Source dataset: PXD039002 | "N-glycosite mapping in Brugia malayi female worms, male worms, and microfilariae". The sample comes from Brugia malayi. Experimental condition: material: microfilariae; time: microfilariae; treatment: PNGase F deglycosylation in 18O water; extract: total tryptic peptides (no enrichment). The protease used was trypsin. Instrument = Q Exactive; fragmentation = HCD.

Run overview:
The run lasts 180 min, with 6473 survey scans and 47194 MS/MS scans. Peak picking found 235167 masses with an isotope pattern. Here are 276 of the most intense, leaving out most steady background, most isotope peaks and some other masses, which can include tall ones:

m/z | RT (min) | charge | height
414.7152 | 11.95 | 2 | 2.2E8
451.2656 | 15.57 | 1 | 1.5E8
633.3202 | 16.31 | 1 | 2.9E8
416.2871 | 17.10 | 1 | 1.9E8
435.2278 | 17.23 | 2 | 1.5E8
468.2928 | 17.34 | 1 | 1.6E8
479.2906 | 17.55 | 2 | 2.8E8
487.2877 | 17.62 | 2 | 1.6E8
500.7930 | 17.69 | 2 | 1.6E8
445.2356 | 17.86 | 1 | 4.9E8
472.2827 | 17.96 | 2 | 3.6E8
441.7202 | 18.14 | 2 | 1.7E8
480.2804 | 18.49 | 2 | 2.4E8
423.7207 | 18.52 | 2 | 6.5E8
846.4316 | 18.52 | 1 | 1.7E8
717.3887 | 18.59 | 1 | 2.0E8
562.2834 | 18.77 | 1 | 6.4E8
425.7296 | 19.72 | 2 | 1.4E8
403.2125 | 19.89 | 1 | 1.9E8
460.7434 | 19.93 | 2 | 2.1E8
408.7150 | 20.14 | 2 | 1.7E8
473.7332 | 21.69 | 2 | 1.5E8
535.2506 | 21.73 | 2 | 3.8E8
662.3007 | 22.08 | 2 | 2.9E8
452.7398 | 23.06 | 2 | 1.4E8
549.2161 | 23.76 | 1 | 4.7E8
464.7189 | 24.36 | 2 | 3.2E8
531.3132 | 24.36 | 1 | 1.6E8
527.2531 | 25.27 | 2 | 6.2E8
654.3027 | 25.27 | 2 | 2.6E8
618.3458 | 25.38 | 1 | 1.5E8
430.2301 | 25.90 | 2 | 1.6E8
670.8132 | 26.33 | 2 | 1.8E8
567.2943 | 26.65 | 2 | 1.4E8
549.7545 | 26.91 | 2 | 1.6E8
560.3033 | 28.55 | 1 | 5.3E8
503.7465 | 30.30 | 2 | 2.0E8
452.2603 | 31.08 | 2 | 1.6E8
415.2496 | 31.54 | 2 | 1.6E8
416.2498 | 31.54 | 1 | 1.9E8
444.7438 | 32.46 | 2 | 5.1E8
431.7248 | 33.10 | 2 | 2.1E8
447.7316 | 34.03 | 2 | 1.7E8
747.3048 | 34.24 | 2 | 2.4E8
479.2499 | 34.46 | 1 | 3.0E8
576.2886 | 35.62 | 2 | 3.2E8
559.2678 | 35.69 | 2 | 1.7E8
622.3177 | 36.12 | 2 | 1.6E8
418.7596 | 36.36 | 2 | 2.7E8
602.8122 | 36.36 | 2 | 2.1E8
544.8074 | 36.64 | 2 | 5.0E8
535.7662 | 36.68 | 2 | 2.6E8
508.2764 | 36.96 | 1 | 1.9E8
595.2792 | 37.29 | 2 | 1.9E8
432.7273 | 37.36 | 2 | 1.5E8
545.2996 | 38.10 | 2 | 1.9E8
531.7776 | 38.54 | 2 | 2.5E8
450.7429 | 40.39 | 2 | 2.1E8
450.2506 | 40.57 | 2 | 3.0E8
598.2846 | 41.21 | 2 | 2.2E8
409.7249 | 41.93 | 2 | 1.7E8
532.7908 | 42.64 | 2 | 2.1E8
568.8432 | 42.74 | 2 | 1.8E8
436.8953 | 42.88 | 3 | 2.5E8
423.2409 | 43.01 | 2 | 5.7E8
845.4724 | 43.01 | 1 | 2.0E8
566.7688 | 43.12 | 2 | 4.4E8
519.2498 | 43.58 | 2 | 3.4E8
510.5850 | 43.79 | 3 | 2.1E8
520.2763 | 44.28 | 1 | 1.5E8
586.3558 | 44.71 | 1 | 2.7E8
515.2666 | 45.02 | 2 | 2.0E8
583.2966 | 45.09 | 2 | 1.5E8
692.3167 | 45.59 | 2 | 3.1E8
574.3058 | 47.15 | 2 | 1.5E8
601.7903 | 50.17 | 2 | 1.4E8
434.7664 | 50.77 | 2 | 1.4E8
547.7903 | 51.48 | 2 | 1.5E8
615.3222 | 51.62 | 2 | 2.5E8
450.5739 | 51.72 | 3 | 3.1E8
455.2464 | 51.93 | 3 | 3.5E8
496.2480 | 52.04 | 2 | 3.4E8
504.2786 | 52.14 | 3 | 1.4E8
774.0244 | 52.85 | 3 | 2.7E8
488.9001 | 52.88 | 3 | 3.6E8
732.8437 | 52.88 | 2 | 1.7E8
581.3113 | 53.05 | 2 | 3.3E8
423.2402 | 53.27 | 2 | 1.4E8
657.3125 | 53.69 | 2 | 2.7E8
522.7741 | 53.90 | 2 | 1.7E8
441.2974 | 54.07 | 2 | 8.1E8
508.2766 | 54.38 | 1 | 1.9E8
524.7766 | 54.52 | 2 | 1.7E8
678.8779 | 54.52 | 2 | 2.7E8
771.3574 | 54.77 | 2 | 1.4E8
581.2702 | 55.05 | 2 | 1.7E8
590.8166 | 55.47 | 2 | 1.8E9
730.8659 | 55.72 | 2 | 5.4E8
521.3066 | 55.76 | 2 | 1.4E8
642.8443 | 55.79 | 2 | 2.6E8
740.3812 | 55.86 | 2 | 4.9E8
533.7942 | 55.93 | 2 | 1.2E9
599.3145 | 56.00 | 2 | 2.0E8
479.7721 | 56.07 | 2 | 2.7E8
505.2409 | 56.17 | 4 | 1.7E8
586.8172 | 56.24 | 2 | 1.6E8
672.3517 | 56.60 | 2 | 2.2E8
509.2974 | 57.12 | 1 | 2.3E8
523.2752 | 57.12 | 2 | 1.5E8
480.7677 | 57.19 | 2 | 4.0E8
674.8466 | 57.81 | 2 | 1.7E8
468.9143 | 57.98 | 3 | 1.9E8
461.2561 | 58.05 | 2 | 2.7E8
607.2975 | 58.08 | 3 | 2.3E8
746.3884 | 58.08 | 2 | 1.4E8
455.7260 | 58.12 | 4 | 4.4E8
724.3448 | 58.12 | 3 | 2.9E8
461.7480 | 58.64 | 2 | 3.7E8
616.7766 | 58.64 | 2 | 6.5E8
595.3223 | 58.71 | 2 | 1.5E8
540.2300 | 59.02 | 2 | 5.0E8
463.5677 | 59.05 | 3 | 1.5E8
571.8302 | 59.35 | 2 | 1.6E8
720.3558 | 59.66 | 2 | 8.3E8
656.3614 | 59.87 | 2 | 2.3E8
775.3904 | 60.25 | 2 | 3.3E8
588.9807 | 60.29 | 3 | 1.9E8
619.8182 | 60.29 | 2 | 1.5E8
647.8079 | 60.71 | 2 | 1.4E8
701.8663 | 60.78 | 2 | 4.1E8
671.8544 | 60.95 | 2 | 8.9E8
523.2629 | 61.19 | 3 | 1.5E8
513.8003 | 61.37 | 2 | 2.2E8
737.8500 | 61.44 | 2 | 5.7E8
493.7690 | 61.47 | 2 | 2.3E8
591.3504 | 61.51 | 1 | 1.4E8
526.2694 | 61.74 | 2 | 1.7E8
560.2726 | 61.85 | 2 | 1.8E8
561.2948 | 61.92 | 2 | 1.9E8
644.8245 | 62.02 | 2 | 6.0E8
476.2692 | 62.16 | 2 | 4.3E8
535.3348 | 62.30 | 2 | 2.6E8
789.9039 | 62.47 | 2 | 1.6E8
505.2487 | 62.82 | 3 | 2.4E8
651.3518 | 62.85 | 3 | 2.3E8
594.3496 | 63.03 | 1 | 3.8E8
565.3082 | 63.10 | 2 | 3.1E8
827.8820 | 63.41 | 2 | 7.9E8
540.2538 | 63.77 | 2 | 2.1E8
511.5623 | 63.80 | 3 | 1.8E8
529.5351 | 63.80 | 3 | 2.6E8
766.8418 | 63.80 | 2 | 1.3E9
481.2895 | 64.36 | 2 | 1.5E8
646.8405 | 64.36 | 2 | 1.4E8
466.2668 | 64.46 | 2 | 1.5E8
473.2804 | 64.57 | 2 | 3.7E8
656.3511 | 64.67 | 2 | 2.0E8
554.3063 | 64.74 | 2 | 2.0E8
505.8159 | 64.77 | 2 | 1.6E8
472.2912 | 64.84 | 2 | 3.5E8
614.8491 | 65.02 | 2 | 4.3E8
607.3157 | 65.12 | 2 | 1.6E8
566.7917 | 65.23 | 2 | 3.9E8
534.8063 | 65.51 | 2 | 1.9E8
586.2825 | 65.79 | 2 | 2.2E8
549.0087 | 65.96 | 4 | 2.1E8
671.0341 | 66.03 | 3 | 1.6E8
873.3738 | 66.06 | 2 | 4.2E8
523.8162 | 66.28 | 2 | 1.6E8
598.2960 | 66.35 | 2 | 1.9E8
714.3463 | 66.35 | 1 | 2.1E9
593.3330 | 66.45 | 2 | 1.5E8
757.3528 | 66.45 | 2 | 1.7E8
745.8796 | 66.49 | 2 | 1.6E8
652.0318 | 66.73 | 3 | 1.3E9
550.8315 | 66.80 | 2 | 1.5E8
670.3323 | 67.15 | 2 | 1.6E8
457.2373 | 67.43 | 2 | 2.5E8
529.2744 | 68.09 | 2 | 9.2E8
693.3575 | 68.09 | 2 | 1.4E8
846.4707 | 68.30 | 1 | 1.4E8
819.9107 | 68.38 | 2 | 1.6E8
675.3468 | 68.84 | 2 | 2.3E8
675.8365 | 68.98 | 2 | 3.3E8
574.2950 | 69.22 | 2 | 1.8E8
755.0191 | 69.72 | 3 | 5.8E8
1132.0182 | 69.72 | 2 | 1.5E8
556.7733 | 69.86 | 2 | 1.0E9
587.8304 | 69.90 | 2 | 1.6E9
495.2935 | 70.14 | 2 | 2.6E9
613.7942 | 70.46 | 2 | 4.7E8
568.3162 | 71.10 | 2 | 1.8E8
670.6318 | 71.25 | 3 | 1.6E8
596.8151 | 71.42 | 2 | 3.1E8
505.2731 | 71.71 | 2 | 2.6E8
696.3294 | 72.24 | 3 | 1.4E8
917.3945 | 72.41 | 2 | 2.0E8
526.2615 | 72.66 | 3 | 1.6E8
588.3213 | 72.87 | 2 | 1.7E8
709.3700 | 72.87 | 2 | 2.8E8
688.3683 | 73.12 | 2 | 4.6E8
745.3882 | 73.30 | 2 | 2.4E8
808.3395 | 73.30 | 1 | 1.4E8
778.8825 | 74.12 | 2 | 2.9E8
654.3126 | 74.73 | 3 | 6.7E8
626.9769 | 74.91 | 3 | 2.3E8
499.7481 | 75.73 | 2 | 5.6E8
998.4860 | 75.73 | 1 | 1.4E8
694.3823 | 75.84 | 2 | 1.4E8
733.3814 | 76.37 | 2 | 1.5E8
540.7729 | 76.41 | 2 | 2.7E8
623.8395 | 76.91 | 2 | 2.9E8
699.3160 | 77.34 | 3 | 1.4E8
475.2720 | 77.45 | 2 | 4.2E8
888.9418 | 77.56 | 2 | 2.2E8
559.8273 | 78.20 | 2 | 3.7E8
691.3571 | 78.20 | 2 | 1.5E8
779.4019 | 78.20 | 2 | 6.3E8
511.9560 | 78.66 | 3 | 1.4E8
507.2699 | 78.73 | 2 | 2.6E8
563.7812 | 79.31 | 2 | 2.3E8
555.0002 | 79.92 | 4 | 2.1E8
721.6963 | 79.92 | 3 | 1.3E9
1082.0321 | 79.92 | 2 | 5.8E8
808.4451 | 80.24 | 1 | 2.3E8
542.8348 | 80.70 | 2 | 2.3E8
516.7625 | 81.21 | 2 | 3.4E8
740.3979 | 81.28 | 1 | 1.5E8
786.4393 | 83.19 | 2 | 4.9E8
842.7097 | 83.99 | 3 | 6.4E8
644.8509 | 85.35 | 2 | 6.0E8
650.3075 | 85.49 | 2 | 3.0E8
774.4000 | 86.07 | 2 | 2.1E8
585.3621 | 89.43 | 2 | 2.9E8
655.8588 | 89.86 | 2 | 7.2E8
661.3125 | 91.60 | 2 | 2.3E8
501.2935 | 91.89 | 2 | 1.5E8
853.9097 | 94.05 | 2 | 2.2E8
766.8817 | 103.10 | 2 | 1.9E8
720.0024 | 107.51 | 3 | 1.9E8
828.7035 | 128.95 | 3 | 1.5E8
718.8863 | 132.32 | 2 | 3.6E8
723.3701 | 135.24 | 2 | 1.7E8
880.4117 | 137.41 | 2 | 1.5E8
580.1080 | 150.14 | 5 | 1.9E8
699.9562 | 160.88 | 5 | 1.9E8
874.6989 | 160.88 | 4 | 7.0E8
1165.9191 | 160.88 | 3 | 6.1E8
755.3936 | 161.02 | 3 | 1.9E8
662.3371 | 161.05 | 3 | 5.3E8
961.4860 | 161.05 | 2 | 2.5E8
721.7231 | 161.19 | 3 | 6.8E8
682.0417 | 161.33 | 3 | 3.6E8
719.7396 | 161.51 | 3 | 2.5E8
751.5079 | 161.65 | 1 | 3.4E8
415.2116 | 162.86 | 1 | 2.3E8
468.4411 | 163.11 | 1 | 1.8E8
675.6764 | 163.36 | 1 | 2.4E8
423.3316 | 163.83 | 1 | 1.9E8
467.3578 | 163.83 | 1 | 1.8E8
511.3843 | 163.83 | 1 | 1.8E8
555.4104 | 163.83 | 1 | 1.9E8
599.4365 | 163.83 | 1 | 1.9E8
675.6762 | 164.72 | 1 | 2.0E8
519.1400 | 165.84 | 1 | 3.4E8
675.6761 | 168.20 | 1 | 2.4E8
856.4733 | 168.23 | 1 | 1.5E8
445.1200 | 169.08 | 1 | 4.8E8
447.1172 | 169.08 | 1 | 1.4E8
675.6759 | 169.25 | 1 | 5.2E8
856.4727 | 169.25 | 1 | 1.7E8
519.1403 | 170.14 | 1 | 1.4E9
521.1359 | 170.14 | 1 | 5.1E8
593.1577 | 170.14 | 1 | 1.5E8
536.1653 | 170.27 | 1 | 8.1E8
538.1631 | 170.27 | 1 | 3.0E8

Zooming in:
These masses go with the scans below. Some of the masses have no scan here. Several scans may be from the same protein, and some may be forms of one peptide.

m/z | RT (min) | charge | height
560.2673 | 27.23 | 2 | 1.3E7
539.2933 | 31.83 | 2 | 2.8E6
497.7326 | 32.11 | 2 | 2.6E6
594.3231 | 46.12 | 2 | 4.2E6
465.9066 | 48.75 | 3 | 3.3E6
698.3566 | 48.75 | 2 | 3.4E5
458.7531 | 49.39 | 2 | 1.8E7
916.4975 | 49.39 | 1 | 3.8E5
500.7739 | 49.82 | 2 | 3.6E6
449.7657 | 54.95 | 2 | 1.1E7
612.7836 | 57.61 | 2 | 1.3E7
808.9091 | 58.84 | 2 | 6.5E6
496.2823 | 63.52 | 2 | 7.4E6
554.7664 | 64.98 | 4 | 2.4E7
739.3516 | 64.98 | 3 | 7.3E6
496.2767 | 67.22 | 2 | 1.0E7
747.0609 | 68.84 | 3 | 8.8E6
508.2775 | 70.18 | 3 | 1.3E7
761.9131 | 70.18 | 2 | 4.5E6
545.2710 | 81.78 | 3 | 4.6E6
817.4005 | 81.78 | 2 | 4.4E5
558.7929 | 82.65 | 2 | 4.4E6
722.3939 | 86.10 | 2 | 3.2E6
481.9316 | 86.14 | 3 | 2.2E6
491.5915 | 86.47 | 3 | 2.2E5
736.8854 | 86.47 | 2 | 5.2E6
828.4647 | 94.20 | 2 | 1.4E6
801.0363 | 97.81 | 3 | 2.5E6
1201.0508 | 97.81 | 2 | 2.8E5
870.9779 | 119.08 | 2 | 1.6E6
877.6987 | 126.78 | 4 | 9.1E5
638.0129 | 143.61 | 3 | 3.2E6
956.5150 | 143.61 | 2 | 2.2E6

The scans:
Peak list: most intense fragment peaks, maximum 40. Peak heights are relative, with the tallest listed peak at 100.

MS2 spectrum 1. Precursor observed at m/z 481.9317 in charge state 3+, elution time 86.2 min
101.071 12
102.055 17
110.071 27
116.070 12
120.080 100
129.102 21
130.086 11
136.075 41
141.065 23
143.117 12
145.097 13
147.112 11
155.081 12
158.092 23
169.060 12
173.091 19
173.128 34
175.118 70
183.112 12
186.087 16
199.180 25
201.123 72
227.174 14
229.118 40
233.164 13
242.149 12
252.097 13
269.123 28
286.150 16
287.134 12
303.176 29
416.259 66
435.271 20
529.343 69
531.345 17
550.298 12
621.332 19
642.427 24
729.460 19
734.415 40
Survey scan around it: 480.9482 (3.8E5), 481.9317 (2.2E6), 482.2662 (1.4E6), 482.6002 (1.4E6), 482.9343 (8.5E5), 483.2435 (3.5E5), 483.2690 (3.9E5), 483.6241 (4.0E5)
Best hit: ANTAEDLSLLLQR (very high)
Peak assignments:
- 175.12: y1
- 303.18: y2
- 416.26: y3
- 529.34: y4
- 642.43: y5
- 729.46: y6
- 186.09: b2
- 287.13: b3
- 286.15: y2-NH3
- 621.33: y11-NH3^2
- 169.06: b2-NH3
- 269.12: b3-H2O
- 158.09: a2
- 101.07: Imm-Q
- 102.06: Imm-E

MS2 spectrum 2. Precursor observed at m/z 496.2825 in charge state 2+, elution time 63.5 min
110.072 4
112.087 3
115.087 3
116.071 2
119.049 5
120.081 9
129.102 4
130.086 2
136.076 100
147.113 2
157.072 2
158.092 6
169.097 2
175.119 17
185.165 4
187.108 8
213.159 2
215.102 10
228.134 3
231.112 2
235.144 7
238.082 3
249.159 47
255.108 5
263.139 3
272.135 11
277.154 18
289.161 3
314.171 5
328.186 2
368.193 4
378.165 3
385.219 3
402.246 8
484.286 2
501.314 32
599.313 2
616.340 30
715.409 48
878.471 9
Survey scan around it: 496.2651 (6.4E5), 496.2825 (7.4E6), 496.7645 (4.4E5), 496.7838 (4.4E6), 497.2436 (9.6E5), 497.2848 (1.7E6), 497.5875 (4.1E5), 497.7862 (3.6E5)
Best hit: LYVDVLNR (very high)
Peak assignments:
- 175.12: y1
- 289.16: y2
- 402.25: y3
- 501.31: y4
- 616.34: y5
- 715.41: y6
- 878.47: y7
- 277.15: b2
- 158.09: y1-NH3
- 272.14: y2-NH3
- 385.22: y3-NH3
- 484.29: y4-NH3
- 599.31: y5-NH3
- 249.16: a2
- 185.17: internal VL-CO
- 187.11: internal VD-CO
- 213.16: internal VL
- 215.10: internal VD
- 228.13: internal LN
- 235.14: internal YV-CO
- 263.14: internal YV
- 314.17: internal VDV
- 328.19: internal DVL
- 378.17: internal YVD
- 112.09: Imm-R-NH3
- 136.08: Imm-Y

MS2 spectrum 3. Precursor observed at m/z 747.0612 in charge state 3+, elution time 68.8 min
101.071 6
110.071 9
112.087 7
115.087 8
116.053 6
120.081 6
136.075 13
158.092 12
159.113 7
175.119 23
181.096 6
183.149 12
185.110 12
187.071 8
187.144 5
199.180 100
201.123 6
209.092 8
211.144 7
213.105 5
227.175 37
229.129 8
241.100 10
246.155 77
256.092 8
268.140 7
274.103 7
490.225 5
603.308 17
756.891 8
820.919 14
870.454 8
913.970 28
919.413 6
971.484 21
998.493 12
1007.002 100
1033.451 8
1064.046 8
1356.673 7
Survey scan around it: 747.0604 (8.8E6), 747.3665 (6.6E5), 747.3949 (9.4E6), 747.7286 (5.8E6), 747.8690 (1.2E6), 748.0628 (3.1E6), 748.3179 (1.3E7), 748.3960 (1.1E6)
Best hit: LIADSVQRPIINSNDIEDAR (very high)
Peak assignments:
- 175.12: y1
- 246.16: y2
- 181.10: y3^2
- 490.23: y4
- 603.31: y5
- 919.41: y8
- 1033.45: y9
- 1356.67: y12
- 756.89: y13^2
- 820.92: y14^2
- 870.45: y15^2
- 913.97: y16^2
- 971.48: y17^2
- 1007.00: y18^2
- 227.18: b2
- 158.09: y1-NH3
- 229.13: y2-NH3
- 998.49: y18-NH3^2
- 199.18: a2
- 183.15: internal PI-CO
- 187.07: internal AD
- 211.14: internal PI
- 256.09: internal ADS-H2O
- 274.10: internal ADS
- 101.07: Imm-Q
- 112.09: Imm-R-NH3

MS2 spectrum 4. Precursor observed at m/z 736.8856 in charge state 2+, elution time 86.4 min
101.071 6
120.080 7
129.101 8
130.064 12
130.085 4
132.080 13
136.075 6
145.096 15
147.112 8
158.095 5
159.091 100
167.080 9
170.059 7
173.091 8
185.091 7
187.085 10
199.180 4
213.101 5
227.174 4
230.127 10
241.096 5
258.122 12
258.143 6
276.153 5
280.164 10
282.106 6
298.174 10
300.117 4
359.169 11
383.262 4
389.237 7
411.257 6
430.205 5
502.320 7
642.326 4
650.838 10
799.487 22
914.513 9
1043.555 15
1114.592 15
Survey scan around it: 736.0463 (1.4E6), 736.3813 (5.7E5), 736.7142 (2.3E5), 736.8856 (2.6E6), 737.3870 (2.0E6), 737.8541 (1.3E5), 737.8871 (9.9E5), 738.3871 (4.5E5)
Best hit: TAWAEDPSLLLEK (very high)
Peak assignments:
- 147.11: y1
- 276.15: y2
- 389.24: y3
- 502.32: y4
- 799.49: y7
- 914.51: y8
- 1043.56: y9
- 1114.59: y10
- 650.84: y11^2
- 173.09: b2
- 359.17: b3
- 430.21: b4
- 129.10: y1-H2O
- 130.09: y1-NH3
- 258.14: y2-H2O
- 642.33: y11-NH3^2
- 145.10: a2
- 167.08: internal PS-H2O
- 185.09: internal PS
- 199.18: internal LL-CO
- 227.17: internal LL
- 230.13: internal AW-CO
- 258.12: internal AW
- 280.16: internal PSL-H2O
- 282.11: internal DPS-H2O
- 298.17: internal PSL
- 300.12: internal DPS
- 411.26: internal PSLL
- 159.09: Imm-W

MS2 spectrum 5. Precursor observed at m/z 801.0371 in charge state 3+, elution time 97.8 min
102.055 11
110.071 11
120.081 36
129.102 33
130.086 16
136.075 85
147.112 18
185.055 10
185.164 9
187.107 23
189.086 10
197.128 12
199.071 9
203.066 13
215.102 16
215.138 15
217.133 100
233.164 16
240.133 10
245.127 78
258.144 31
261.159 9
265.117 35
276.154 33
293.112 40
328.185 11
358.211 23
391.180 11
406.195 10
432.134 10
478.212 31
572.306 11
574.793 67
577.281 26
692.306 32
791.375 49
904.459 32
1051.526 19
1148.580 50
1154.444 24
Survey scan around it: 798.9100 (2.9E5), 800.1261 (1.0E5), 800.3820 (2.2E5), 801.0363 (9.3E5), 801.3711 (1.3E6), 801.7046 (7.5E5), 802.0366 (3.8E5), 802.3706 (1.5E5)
Best hit: YELTSENSDDVPFIVDVSDEK (very high)
Peak assignments:
- 147.11: y1
- 276.15: y2
- 391.18: y3
- 478.21: y4
- 577.28: y5
- 692.31: y6
- 791.38: y7
- 904.46: y8
- 1051.53: y9
- 1148.58: y10
- 574.79: y10^2
- 293.11: b2
- 406.20: b3
- 1154.44: b10
- 129.10: y1-H2O
- 130.09: y1-NH3
- 258.14: y2-H2O
- 265.12: a2
- 185.06: internal SD-H2O
- 187.11: internal VS
- 189.09: internal TS
- 197.13: internal VP
- 203.07: internal SD
- 215.10: internal DV
- 215.14: internal LT
- 217.13: internal PF-CO
- 233.16: internal FI-CO
- 245.13: internal PF
- 261.16: internal FI
- 328.19: internal IVD
- 358.21: internal PFI
- 432.13: internal NSDD
- 572.31: internal PFIVD
- 102.06: Imm-E
- 120.08: Imm-F
- 136.08: Imm-Y

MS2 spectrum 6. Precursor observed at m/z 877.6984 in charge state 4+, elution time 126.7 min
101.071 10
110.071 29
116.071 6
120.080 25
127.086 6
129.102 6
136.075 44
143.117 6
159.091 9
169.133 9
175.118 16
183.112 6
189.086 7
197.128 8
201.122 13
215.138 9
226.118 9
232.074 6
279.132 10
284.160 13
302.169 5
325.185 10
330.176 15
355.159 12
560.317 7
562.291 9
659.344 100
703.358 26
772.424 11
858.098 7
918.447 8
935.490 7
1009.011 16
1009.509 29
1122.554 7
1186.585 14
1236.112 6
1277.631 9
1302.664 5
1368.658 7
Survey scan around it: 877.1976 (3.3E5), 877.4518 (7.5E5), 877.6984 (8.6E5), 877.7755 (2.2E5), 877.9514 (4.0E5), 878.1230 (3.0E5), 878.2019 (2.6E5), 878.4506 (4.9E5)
Best hit: STLVTIN[Deamidated]VHEAC[Carbamidomethyl]VDGIHGIPEQVTYIPGSGSVR as its M+1 isotope (moderate) or STLVTINVHEAC[Carbamidomethyl]VDGIHGIPEQ[Deamidated]VTYIPGSGSVR as its M+1 isotope (very low)
Peak assignments, taking the likeliest candidate:
- 175.12: y1
- 562.29: y6
- 659.34: y7
- 330.18: y7^2
- 772.42: y8
- 935.49: y9
- 189.09: b2
- 302.17: b3
- 1009.51: b19^2
- 1122.55: b21^2
- 1186.59: b22^2
- 1236.11: b23^2
- 858.10: b24^3
- 284.16: b3-H2O
- 1277.63: b24-H2O^2
- 183.11: internal VT-H2O
- 197.13: internal TL-H2O
- 201.12: internal VT
- 215.14: internal TL
- 232.07: internal AC[Carbamidomethyl]
- 355.16: internal PEQ
- 101.07: Imm-Q
- 110.07: Imm-H
- 136.08: Imm-Y

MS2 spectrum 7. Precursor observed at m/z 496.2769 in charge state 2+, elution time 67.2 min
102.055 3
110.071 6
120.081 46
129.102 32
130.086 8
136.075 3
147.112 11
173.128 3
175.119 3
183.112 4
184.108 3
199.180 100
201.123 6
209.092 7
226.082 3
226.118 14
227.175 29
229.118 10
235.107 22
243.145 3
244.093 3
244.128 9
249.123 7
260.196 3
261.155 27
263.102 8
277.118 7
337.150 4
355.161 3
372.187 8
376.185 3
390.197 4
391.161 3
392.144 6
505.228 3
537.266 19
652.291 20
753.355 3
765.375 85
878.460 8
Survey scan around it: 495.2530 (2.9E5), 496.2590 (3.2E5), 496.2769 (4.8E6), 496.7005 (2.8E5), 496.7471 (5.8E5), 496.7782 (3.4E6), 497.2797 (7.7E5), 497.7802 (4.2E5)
Best hit: LIIDFENK (very high)
Peak assignments:
- 147.11: y1
- 261.16: y2
- 390.20: y3
- 537.27: y4
- 652.29: y5
- 765.38: y6
- 878.46: y7
- 227.18: b2
- 129.10: y1-H2O
- 130.09: y1-NH3
- 243.15: y2-H2O
- 244.13: y2-NH3
- 372.19: y3-H2O
- 199.18: a2
- 201.12: internal ID-CO
- 226.08: internal EN-H2O
- 229.12: internal ID
- 235.11: internal DF-CO
- 244.09: internal EN
- 249.12: internal FE-CO
- 263.10: internal DF
- 277.12: internal FE
- 376.19: internal IDF
- 391.16: internal FEN
- 392.14: internal DFE
- 505.23: internal IDFE
- 102.06: Imm-E
- 120.08: Imm-F

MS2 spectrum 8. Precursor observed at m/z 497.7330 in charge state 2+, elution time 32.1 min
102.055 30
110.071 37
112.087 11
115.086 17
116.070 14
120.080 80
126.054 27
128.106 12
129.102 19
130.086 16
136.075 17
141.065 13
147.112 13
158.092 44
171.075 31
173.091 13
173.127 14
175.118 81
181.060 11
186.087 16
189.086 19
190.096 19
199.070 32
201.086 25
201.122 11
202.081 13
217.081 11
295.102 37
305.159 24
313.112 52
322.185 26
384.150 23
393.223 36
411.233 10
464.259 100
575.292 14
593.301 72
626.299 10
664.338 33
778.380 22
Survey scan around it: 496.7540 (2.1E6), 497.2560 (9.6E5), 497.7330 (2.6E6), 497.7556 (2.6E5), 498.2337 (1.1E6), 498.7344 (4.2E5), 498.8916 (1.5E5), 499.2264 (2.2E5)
Best hit: ESNAEAAFR (very high)
Peak assignments:
- 175.12: y1
- 322.19: y2
- 393.22: y3
- 464.26: y4
- 593.30: y5
- 664.34: y6
- 778.38: y7
- 217.08: b2
- 158.09: y1-NH3
- 305.16: y2-NH3
- 575.29: y5-H2O
- 199.07: b2-H2O
- 313.11: b3-H2O
- 384.15: b4-H2O
- 102.06: a1
- 189.09: a2
- 173.09: internal AE-CO
- 186.09: internal NA
- 201.09: internal AE
- 202.08: internal SN
- 112.09: Imm-R-NH3
- 120.08: Imm-F

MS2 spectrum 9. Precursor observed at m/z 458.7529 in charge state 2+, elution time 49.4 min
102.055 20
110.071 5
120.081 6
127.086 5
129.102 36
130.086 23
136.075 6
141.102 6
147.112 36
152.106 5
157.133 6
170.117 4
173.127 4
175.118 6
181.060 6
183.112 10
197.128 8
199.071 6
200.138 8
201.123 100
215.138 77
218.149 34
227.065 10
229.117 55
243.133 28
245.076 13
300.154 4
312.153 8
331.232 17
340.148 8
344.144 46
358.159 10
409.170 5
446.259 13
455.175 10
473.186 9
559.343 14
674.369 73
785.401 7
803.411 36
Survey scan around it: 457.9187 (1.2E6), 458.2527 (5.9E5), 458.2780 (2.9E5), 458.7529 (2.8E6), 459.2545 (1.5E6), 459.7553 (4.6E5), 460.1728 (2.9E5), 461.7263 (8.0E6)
Best hit: LEDIDLAK (very high)
Peak assignments:
- 147.11: y1
- 218.15: y2
- 331.23: y3
- 446.26: y4
- 559.34: y5
- 674.37: y6
- 803.41: y7
- 243.13: b2
- 358.16: b3
- 129.10: y1-H2O
- 130.09: y1-NH3
- 200.14: y2-H2O
- 201.12: y2-NH3
- 785.40: y7-H2O
- 340.15: b3-H2O
- 215.14: a2
- 227.07: internal ED-H2O
- 229.12: internal DI
- 245.08: internal ED
- 300.15: internal DLA
- 344.14: internal DID
- 473.19: internal EDID
- 102.06: Imm-E

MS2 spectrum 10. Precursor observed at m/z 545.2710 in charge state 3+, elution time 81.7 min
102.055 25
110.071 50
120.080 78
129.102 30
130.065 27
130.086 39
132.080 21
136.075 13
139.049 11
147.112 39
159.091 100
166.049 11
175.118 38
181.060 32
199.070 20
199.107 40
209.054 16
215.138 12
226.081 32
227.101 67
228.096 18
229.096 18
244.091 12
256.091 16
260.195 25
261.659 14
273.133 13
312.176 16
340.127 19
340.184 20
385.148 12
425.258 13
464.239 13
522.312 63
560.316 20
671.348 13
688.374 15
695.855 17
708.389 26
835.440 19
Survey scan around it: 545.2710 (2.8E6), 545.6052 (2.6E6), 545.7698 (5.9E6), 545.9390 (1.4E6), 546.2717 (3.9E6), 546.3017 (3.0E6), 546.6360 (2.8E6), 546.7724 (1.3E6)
Best hit: ENPEILDDWPLHR (very high)
Peak assignments:
- 175.12: y1
- 312.18: y2
- 425.26: y3
- 522.31: y4
- 261.66: y4^2
- 708.39: y5
- 695.86: y11^2
- 464.24: y11^3
- 244.09: b2
- 226.08: b2-H2O
- 102.06: a1
- 340.18: internal PEI
- 110.07: Imm-H
- 159.09: Imm-W

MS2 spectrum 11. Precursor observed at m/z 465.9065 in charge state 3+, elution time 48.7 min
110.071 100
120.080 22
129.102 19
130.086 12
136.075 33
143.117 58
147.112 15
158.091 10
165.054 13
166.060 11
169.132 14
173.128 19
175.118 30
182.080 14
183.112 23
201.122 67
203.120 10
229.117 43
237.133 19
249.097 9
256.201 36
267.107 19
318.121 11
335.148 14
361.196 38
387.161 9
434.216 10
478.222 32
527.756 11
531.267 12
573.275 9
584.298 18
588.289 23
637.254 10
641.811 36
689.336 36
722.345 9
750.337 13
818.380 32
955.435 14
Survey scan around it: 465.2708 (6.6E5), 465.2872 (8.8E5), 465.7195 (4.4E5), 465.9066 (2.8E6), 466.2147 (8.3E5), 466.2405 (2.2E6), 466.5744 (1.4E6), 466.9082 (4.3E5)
Best hit: LDIVHETGPVC[Carbamidomethyl]R (very high)
Peak assignments:
- 175.12: y1
- 335.15: y2
- 434.22: y3
- 531.27: y4
- 588.29: y5
- 689.34: y6
- 818.38: y7
- 955.44: y8
- 478.22: y8^2
- 527.76: y9^2
- 584.30: y10^2
- 641.81: y11^2
- 229.12: b2
- 158.09: y1-NH3
- 318.12: y2-NH3
- 201.12: a2
- 237.13: internal VH
- 249.10: internal HE-H2O
- 267.11: internal HE
- 110.07: Imm-H

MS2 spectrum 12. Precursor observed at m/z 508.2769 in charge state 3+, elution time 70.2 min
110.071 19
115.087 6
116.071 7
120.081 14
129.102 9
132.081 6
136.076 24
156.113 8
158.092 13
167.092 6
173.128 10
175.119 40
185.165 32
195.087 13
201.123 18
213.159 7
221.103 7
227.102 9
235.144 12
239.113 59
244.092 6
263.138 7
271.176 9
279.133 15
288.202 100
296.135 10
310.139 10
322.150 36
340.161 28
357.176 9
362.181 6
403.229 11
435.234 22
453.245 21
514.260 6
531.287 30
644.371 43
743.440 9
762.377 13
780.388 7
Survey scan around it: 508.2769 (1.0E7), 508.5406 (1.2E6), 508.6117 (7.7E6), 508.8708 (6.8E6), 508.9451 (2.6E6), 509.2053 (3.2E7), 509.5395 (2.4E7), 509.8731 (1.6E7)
Best hit: THTIPETVLQDIR (very high)
Peak assignments:
- 175.12: y1
- 288.20: y2
- 403.23: y3
- 531.29: y4
- 644.37: y5
- 743.44: y6
- 239.11: b2
- 340.16: b3
- 453.25: b4
- 780.39: b7
- 158.09: y1-NH3
- 271.18: y2-NH3
- 514.26: y4-NH3
- 221.10: b2-H2O
- 322.15: b3-H2O
- 435.23: b4-H2O
- 762.38: b7-H2O
- 173.13: internal TV-CO
- 185.17: internal VL-CO
- 201.12: internal TV
- 213.16: internal VL
- 227.10: internal PE
- 244.09: internal QD
- 357.18: internal LQD
- 110.07: Imm-H

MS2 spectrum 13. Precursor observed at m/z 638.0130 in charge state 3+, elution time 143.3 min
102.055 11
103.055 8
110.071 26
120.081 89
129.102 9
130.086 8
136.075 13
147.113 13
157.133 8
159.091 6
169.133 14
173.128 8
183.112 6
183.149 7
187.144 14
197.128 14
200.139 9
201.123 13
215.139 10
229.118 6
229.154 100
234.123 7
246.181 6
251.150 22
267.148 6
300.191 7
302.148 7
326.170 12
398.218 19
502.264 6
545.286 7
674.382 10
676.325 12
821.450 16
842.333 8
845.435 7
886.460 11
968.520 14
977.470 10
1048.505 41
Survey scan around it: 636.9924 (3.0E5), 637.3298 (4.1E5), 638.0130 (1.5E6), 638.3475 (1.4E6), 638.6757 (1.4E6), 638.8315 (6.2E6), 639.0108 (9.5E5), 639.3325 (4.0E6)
Best hit: LTFASPVEVFFNNTVVK (very high)
Peak assignments:
- 147.11: y1
- 246.18: y2
- 173.13: y3^2
- 674.38: y6
- 821.45: y7
- 968.52: y8
- 215.14: b2
- 845.44: b8
- 129.10: y1-H2O
- 130.09: y1-NH3
- 229.15: y2-NH3
- 197.13: b2-H2O
- 502.26: b5-H2O
- 187.14: a2
- 183.11: internal TV-H2O
- 201.12: internal TV
- 229.12: internal VE
- 300.19: internal TVV
- 326.17: internal PVE
- 102.06: Imm-E
- 120.08: Imm-F

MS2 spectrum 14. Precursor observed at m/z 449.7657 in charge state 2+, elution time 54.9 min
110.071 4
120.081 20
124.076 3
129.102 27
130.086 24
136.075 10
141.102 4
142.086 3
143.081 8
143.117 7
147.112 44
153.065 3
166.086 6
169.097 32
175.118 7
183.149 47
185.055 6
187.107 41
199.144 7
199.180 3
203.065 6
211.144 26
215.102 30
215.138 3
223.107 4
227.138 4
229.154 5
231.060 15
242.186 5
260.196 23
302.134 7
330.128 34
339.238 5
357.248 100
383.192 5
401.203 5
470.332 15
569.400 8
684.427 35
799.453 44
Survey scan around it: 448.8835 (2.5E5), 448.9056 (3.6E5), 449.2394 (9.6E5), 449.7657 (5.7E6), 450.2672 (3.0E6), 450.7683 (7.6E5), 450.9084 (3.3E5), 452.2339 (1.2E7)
Best hit: VDDVIPLK (very high)
Peak assignments:
- 147.11: y1
- 260.20: y2
- 357.25: y3
- 470.33: y4
- 569.40: y5
- 684.43: y6
- 799.45: y7
- 215.10: b2
- 330.13: b3
- 129.10: y1-H2O
- 130.09: y1-NH3
- 242.19: y2-H2O
- 339.24: y3-H2O
- 187.11: a2
- 302.13: a3
- 183.15: internal IP-CO
- 203.07: internal DD-CO
- 211.14: internal IP
- 231.06: internal DD

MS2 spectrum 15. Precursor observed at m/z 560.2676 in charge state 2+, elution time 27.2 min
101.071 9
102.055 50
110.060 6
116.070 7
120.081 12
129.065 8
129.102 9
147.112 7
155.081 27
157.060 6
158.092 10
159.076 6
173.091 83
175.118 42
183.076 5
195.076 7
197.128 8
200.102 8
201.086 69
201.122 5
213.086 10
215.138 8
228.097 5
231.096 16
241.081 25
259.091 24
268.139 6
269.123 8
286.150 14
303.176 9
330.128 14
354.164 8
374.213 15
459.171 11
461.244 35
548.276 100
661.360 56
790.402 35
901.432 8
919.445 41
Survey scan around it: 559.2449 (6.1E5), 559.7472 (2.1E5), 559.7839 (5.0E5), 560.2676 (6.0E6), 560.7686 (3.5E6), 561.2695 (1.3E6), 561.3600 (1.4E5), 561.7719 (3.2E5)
Best hit: AEEELSSAQR (very high)
Peak assignments:
- 175.12: y1
- 303.18: y2
- 374.21: y3
- 461.24: y4
- 548.28: y5
- 661.36: y6
- 790.40: y7
- 919.45: y8
- 201.09: b2
- 330.13: b3
- 459.17: b4
- 158.09: y1-NH3
- 286.15: y2-NH3
- 901.43: y8-H2O
- 183.08: b2-H2O
- 173.09: a2
- 159.08: internal SA
- 200.10: internal AQ
- 201.12: internal LS
- 231.10: internal EE-CO
- 241.08: internal EE-H2O
- 259.09: internal EE
- 101.07: Imm-Q
- 102.06: Imm-E

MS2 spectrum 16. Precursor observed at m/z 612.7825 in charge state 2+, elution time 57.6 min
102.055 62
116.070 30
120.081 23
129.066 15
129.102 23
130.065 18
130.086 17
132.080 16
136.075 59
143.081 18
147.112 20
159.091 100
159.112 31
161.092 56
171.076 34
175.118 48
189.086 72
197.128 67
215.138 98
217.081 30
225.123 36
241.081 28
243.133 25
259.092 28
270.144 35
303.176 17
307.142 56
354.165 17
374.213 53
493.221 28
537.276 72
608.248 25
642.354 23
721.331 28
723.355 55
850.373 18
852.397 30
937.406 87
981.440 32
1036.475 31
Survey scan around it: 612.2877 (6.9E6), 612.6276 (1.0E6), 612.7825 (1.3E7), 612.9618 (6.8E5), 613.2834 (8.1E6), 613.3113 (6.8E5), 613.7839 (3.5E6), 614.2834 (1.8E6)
Best hit: TSVSELDWC[Carbamidomethyl]K (very high)
Peak assignments:
- 147.11: y1
- 307.14: y2
- 493.22: y3
- 608.25: y4
- 721.33: y5
- 850.37: y6
- 937.41: y7
- 1036.48: y8
- 189.09: b2
- 129.10: y1-H2O
- 130.09: y1-NH3
- 171.08: b2-H2O
- 270.14: b3-H2O
- 161.09: a2
- 102.06: Imm-E
- 159.09: Imm-W

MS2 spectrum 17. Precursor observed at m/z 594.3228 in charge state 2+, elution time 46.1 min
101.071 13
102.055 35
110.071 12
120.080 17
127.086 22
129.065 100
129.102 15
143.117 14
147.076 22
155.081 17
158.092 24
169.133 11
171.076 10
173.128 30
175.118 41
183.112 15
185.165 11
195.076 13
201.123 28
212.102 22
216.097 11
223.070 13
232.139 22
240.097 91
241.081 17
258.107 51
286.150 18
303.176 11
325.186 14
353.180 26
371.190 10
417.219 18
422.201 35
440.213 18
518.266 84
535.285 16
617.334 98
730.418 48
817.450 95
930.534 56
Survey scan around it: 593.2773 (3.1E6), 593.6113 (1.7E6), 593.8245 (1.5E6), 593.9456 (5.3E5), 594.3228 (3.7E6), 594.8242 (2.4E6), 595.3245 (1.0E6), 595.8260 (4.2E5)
Best hit: EQLSLVTNQR (very high)
Peak assignments:
- 175.12: y1
- 303.18: y2
- 417.22: y3
- 518.27: y4
- 617.33: y5
- 730.42: y6
- 817.45: y7
- 930.53: y8
- 258.11: b2
- 371.19: b3
- 158.09: y1-NH3
- 286.15: y2-NH3
- 240.10: b2-H2O
- 241.08: b2-NH3
- 353.18: b3-H2O
- 440.21: b4-H2O
- 102.06: a1
- 173.13: internal LS-CO
- 183.11: internal LS-H2O
- 201.12: internal LS
- 216.10: internal TN
- 101.07: Imm-Q

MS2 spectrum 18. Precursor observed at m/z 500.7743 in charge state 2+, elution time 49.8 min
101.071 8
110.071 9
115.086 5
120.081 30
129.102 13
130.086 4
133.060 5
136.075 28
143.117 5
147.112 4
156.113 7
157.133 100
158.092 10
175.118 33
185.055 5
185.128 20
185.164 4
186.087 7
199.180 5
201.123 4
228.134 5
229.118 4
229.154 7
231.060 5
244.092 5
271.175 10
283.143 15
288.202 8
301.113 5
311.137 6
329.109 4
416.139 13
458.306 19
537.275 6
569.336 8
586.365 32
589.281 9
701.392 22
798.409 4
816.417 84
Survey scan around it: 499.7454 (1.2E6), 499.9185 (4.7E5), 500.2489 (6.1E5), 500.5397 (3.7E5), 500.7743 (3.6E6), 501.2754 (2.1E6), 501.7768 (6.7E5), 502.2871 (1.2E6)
Best hit: AIDDQGILR (very high)
Peak assignments:
- 175.12: y1
- 288.20: y2
- 458.31: y4
- 586.37: y5
- 701.39: y6
- 816.42: y7
- 185.13: b2
- 158.09: y1-NH3
- 271.18: y2-NH3
- 569.34: y5-NH3
- 798.41: y7-H2O
- 157.13: a2
- 186.09: internal QG
- 201.12: internal ID-CO
- 229.12: internal ID
- 231.06: internal DD
- 244.09: internal DQ
- 301.11: internal DQG
- 416.14: internal DDQG
- 101.07: Imm-Q

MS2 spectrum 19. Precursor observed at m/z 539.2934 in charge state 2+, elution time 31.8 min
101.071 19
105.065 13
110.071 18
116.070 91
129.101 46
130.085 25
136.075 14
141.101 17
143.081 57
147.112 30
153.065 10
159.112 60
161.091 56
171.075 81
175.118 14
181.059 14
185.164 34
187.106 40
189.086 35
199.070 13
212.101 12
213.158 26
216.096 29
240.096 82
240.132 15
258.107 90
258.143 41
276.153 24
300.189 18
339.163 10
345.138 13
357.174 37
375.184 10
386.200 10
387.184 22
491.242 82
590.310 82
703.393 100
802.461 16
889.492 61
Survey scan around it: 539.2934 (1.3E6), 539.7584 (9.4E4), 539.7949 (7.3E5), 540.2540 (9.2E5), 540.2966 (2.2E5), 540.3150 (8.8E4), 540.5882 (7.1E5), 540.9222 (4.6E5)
Best hit: STSVIVSQEK (very high)
Peak assignments:
- 147.11: y1
- 276.15: y2
- 491.24: y4
- 590.31: y5
- 703.39: y6
- 802.46: y7
- 889.49: y8
- 189.09: b2
- 375.18: b4
- 129.10: y1-H2O
- 130.09: y1-NH3
- 258.14: y2-H2O
- 386.20: y3-H2O
- 387.18: y3-NH3
- 171.08: b2-H2O
- 258.11: b3-H2O
- 357.17: b4-H2O
- 161.09: a2
- 159.11: internal SV-CO
- 185.16: internal VI-CO
- 187.11: internal SV
- 213.16: internal VI
- 216.10: internal SQ
- 300.19: internal SVI
- 345.14: internal SQE
- 101.07: Imm-Q

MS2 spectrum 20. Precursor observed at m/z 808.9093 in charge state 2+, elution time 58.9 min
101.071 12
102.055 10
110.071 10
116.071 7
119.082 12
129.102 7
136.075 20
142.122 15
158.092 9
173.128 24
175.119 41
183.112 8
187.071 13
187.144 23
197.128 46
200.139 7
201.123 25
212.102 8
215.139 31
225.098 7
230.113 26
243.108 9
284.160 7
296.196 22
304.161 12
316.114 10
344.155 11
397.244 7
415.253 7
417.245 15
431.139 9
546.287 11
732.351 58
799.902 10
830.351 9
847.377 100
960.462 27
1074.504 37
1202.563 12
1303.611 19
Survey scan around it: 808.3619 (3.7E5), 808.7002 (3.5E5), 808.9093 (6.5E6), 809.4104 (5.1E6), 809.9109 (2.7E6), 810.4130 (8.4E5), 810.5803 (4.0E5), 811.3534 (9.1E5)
Best hit: ITVTQNIN[Deamidated]GEEIER (very high)
Peak assignments:
- 175.12: y1
- 304.16: y2
- 417.25: y3
- 546.29: y4
- 732.35: y6
- 847.38: y7
- 960.46: y8
- 1074.50: y9
- 1202.56: y10
- 1303.61: y11
- 215.14: b2
- 415.25: b4
- 158.09: y1-NH3
- 830.35: y7-NH3
- 197.13: b2-H2O
- 296.20: b3-H2O
- 397.24: b4-H2O
- 187.14: a2
- 799.90: parent-H2O^2
- 173.13: internal TV-CO
- 183.11: internal TV-H2O
- 187.07: internal GE
- 201.12: internal TV
- 212.10: internal TQ-H2O
- 230.11: internal TQ
- 243.11: internal QN
- 316.11: internal GEE
- 344.16: internal TQN
- 431.14: internal N[Deamidated]GEE
- 101.07: Imm-Q
- 102.06: Imm-E

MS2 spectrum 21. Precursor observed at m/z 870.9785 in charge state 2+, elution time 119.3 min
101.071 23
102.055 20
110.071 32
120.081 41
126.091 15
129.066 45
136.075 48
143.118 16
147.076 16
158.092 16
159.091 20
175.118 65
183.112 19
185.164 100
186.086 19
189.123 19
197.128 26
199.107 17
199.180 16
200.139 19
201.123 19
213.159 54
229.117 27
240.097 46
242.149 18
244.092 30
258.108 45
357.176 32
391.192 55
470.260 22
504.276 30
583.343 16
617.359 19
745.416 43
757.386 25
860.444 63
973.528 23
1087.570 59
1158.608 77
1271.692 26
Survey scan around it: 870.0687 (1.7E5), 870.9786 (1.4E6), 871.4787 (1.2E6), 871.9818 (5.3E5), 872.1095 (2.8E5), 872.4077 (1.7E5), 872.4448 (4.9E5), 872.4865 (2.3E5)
Best hit: LVEQLANIDQLLSER (very high)
Peak assignments:
- 175.12: y1
- 391.19: y3
- 504.28: y4
- 617.36: y5
- 745.42: y6
- 860.44: y7
- 973.53: y8
- 1087.57: y9
- 1158.61: y10
- 1271.69: y11
- 213.16: b2
- 470.26: b4
- 583.34: b5
- 158.09: y1-NH3
- 185.16: a2
- 183.11: internal LS-H2O
- 186.09: internal AN
- 201.12: internal LS
- 229.12: internal VE
- 240.10: internal EQ-H2O
- 242.15: internal QL
- 244.09: internal DQ
- 258.11: internal EQ
- 357.18: internal VEQ
- 101.07: Imm-Q
- 102.06: Imm-E

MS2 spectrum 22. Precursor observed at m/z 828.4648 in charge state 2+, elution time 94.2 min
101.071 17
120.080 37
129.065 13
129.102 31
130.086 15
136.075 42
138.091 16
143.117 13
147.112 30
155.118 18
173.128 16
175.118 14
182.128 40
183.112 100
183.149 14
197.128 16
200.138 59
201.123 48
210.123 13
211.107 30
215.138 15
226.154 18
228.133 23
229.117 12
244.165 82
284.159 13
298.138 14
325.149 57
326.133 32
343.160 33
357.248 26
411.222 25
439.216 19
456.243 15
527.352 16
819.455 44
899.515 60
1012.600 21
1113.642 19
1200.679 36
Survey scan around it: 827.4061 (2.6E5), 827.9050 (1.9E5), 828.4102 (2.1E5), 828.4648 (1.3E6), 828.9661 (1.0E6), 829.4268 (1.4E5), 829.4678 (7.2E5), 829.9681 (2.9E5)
Best hit: QVDISTLN[Deamidated]GSIGILPK (high)
Peak assignments:
- 147.11: y1
- 244.17: y2
- 357.25: y3
- 527.35: y5
- 899.52: y9
- 1012.60: y10
- 1113.64: y11
- 1200.68: y12
- 228.13: b2
- 343.16: b3
- 456.24: b4
- 129.10: y1-H2O
- 130.09: y1-NH3
- 226.15: y2-H2O
- 210.12: b2-H2O
- 211.11: b2-NH3
- 325.15: b3-H2O
- 326.13: b3-NH3
- 439.22: b4-NH3
- 101.07: a1
- 200.14: a2
- 819.46: parent-H2O^2
- 173.13: internal IS-CO
- 183.11: internal IS-H2O
- 197.13: internal TL-H2O
- 201.12: internal IS
- 215.14: internal TL
- 229.12: internal DI

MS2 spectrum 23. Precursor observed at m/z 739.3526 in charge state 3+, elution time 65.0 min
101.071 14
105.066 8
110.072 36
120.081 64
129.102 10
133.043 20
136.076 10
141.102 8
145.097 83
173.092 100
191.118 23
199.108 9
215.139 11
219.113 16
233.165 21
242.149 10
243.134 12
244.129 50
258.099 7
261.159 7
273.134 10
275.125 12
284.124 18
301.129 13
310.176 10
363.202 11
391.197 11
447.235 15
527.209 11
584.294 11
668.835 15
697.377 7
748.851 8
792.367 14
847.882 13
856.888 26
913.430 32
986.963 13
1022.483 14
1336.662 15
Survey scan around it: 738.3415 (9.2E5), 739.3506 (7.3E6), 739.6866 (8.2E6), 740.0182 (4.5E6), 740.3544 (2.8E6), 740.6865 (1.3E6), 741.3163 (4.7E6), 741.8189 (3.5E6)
Best hit: TAAFIESC[Carbamidomethyl]PADQDILHHYK (very high)
Peak assignments:
- 310.18: y2
- 447.24: y3
- 584.29: y4
- 697.38: y5
- 1336.66: y11
- 668.84: y11^2
- 748.85: y12^2
- 792.37: y13^2
- 856.89: y14^2
- 913.43: y15^2
- 986.96: y16^2
- 1022.48: y17^2
- 173.09: b2
- 244.13: b3
- 391.20: b4
- 129.10: y1-H2O
- 847.88: y14-H2O^2
- 145.10: a2
- 363.20: a4
- 191.12: internal AF-CO
- 215.14: internal IE-CO
- 219.11: internal AF
- 233.17: internal FI-CO
- 243.13: internal IE
- 261.16: internal FI
- 273.13: internal HY-CO
- 275.13: internal HH
- 284.12: internal PAD
- 301.13: internal HY
- 527.21: internal PADQD
- 101.07: Imm-Q
- 110.07: Imm-H
- 120.08: Imm-F
- 133.04: Imm-C(cam)
- 136.08: Imm-Y

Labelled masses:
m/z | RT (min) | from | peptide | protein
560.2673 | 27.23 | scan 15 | AEEELSSAQR | Bm13903 (A0A0H5SA45)
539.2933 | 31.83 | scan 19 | STSVIVSQEK | bma-casy-1
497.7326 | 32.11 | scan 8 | ESNAEAAFR | bma-casy-1
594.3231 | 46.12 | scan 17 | EQLSLVTNQR | bma-exc-4
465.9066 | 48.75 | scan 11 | LDIVHETGPVC[Carbamidomethyl]R | bma-casy-1
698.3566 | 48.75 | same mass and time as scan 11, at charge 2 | LDIVHETGPVC[Carbamidomethyl]R | bma-casy-1
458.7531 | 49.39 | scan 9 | LEDIDLAK | Bm13903 (A0A0H5SA45)
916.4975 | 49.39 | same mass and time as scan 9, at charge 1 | LEDIDLAK | Bm13903 (A0A0H5SA45)
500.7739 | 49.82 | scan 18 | AIDDQGILR | bma-casy-1
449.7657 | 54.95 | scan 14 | VDDVIPLK | bma-casy-1
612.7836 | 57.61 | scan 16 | TSVSELDWC[Carbamidomethyl]K | bma-casy-1
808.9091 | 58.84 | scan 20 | ITVTQNIN[Deamidated]GEEIER | bma-casy-1
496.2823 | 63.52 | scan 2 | LYVDVLNR | bma-mppa-1
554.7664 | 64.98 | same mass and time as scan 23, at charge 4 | TAAFIESC[Carbamidomethyl]PADQDILHHYK | bma-exc-4
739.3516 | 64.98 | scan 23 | TAAFIESC[Carbamidomethyl]PADQDILHHYK | bma-exc-4
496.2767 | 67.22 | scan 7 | LIIDFENK | bma-mppa-1
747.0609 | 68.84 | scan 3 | LIADSVQRPIINSNDIEDAR | bma-mppa-1
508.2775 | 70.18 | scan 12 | THTIPETVLQDIR | bma-exc-4
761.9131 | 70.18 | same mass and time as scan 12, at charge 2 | THTIPETVLQDIR | bma-exc-4
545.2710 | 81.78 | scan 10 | ENPEILDDWPLHR | bma-casy-1
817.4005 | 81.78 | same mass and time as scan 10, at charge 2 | ENPEILDDWPLHR | bma-casy-1
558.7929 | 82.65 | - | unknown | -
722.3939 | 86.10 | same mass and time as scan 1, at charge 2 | ANTAEDLSLLLQR | bma-casy-1
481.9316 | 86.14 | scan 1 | ANTAEDLSLLLQR | bma-casy-1
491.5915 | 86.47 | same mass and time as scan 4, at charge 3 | TAWAEDPSLLLEK | bma-mppa-1
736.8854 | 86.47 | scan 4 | TAWAEDPSLLLEK | bma-mppa-1
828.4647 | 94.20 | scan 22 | QVDISTLN[Deamidated]GSIGILPK | Bm13903 (A0A0H5SA45)
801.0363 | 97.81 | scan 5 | YELTSENSDDVPFIVDVSDEK | bma-casy-1
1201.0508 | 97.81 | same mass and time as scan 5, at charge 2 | YELTSENSDDVPFIVDVSDEK | bma-casy-1
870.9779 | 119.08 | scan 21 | LVEQLANIDQLLSER | bma-exc-4
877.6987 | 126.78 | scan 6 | STLVTIN[Deamidated]VHEAC[Carbamidomethyl]VDGIHGIPEQVTYIPGSGSVR as its M+1 isotope (uncertain) | bma-casy-1
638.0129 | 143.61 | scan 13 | LTFASPVEVFFNNTVVK | Bm13903 (A0A0H5SA45)
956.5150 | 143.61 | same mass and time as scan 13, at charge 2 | LTFASPVEVFFNNTVVK | Bm13903 (A0A0H5SA45)

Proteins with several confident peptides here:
- Scans 1, 5, 6, 8, 10, 11, 14, 16, 18, 19 and 20: 11 peptides of Bm1689 (bma-casy-1, A0A0H5S2W3). These scans cover residues 76-108, 213-221, 250-282, 365-382, 435-443, 486-498, 580-592 and 669-692 of its 969 residues.
- Scans 2, 3, 4 and 7: 4 peptides of Alpha-MPP (bma-mppa-1, A0A0K0IZK6). These scans cover residues 179-206, 289-301 and 382-389 of its 545 residues.
- Scans 9, 13, 15 and 22: 4 peptides of Bm13903 (Bm13903, A0A0H5SA45). These scans cover residues 100-132 and 182-199 of its 232 residues.
- Scans 12, 17, 21 and 23: 4 peptides of Bm10378 (bma-exc-4, A0A0J9XYJ1). These scans cover residues 168-182, 235-263 and 272-284 of its 291 residues.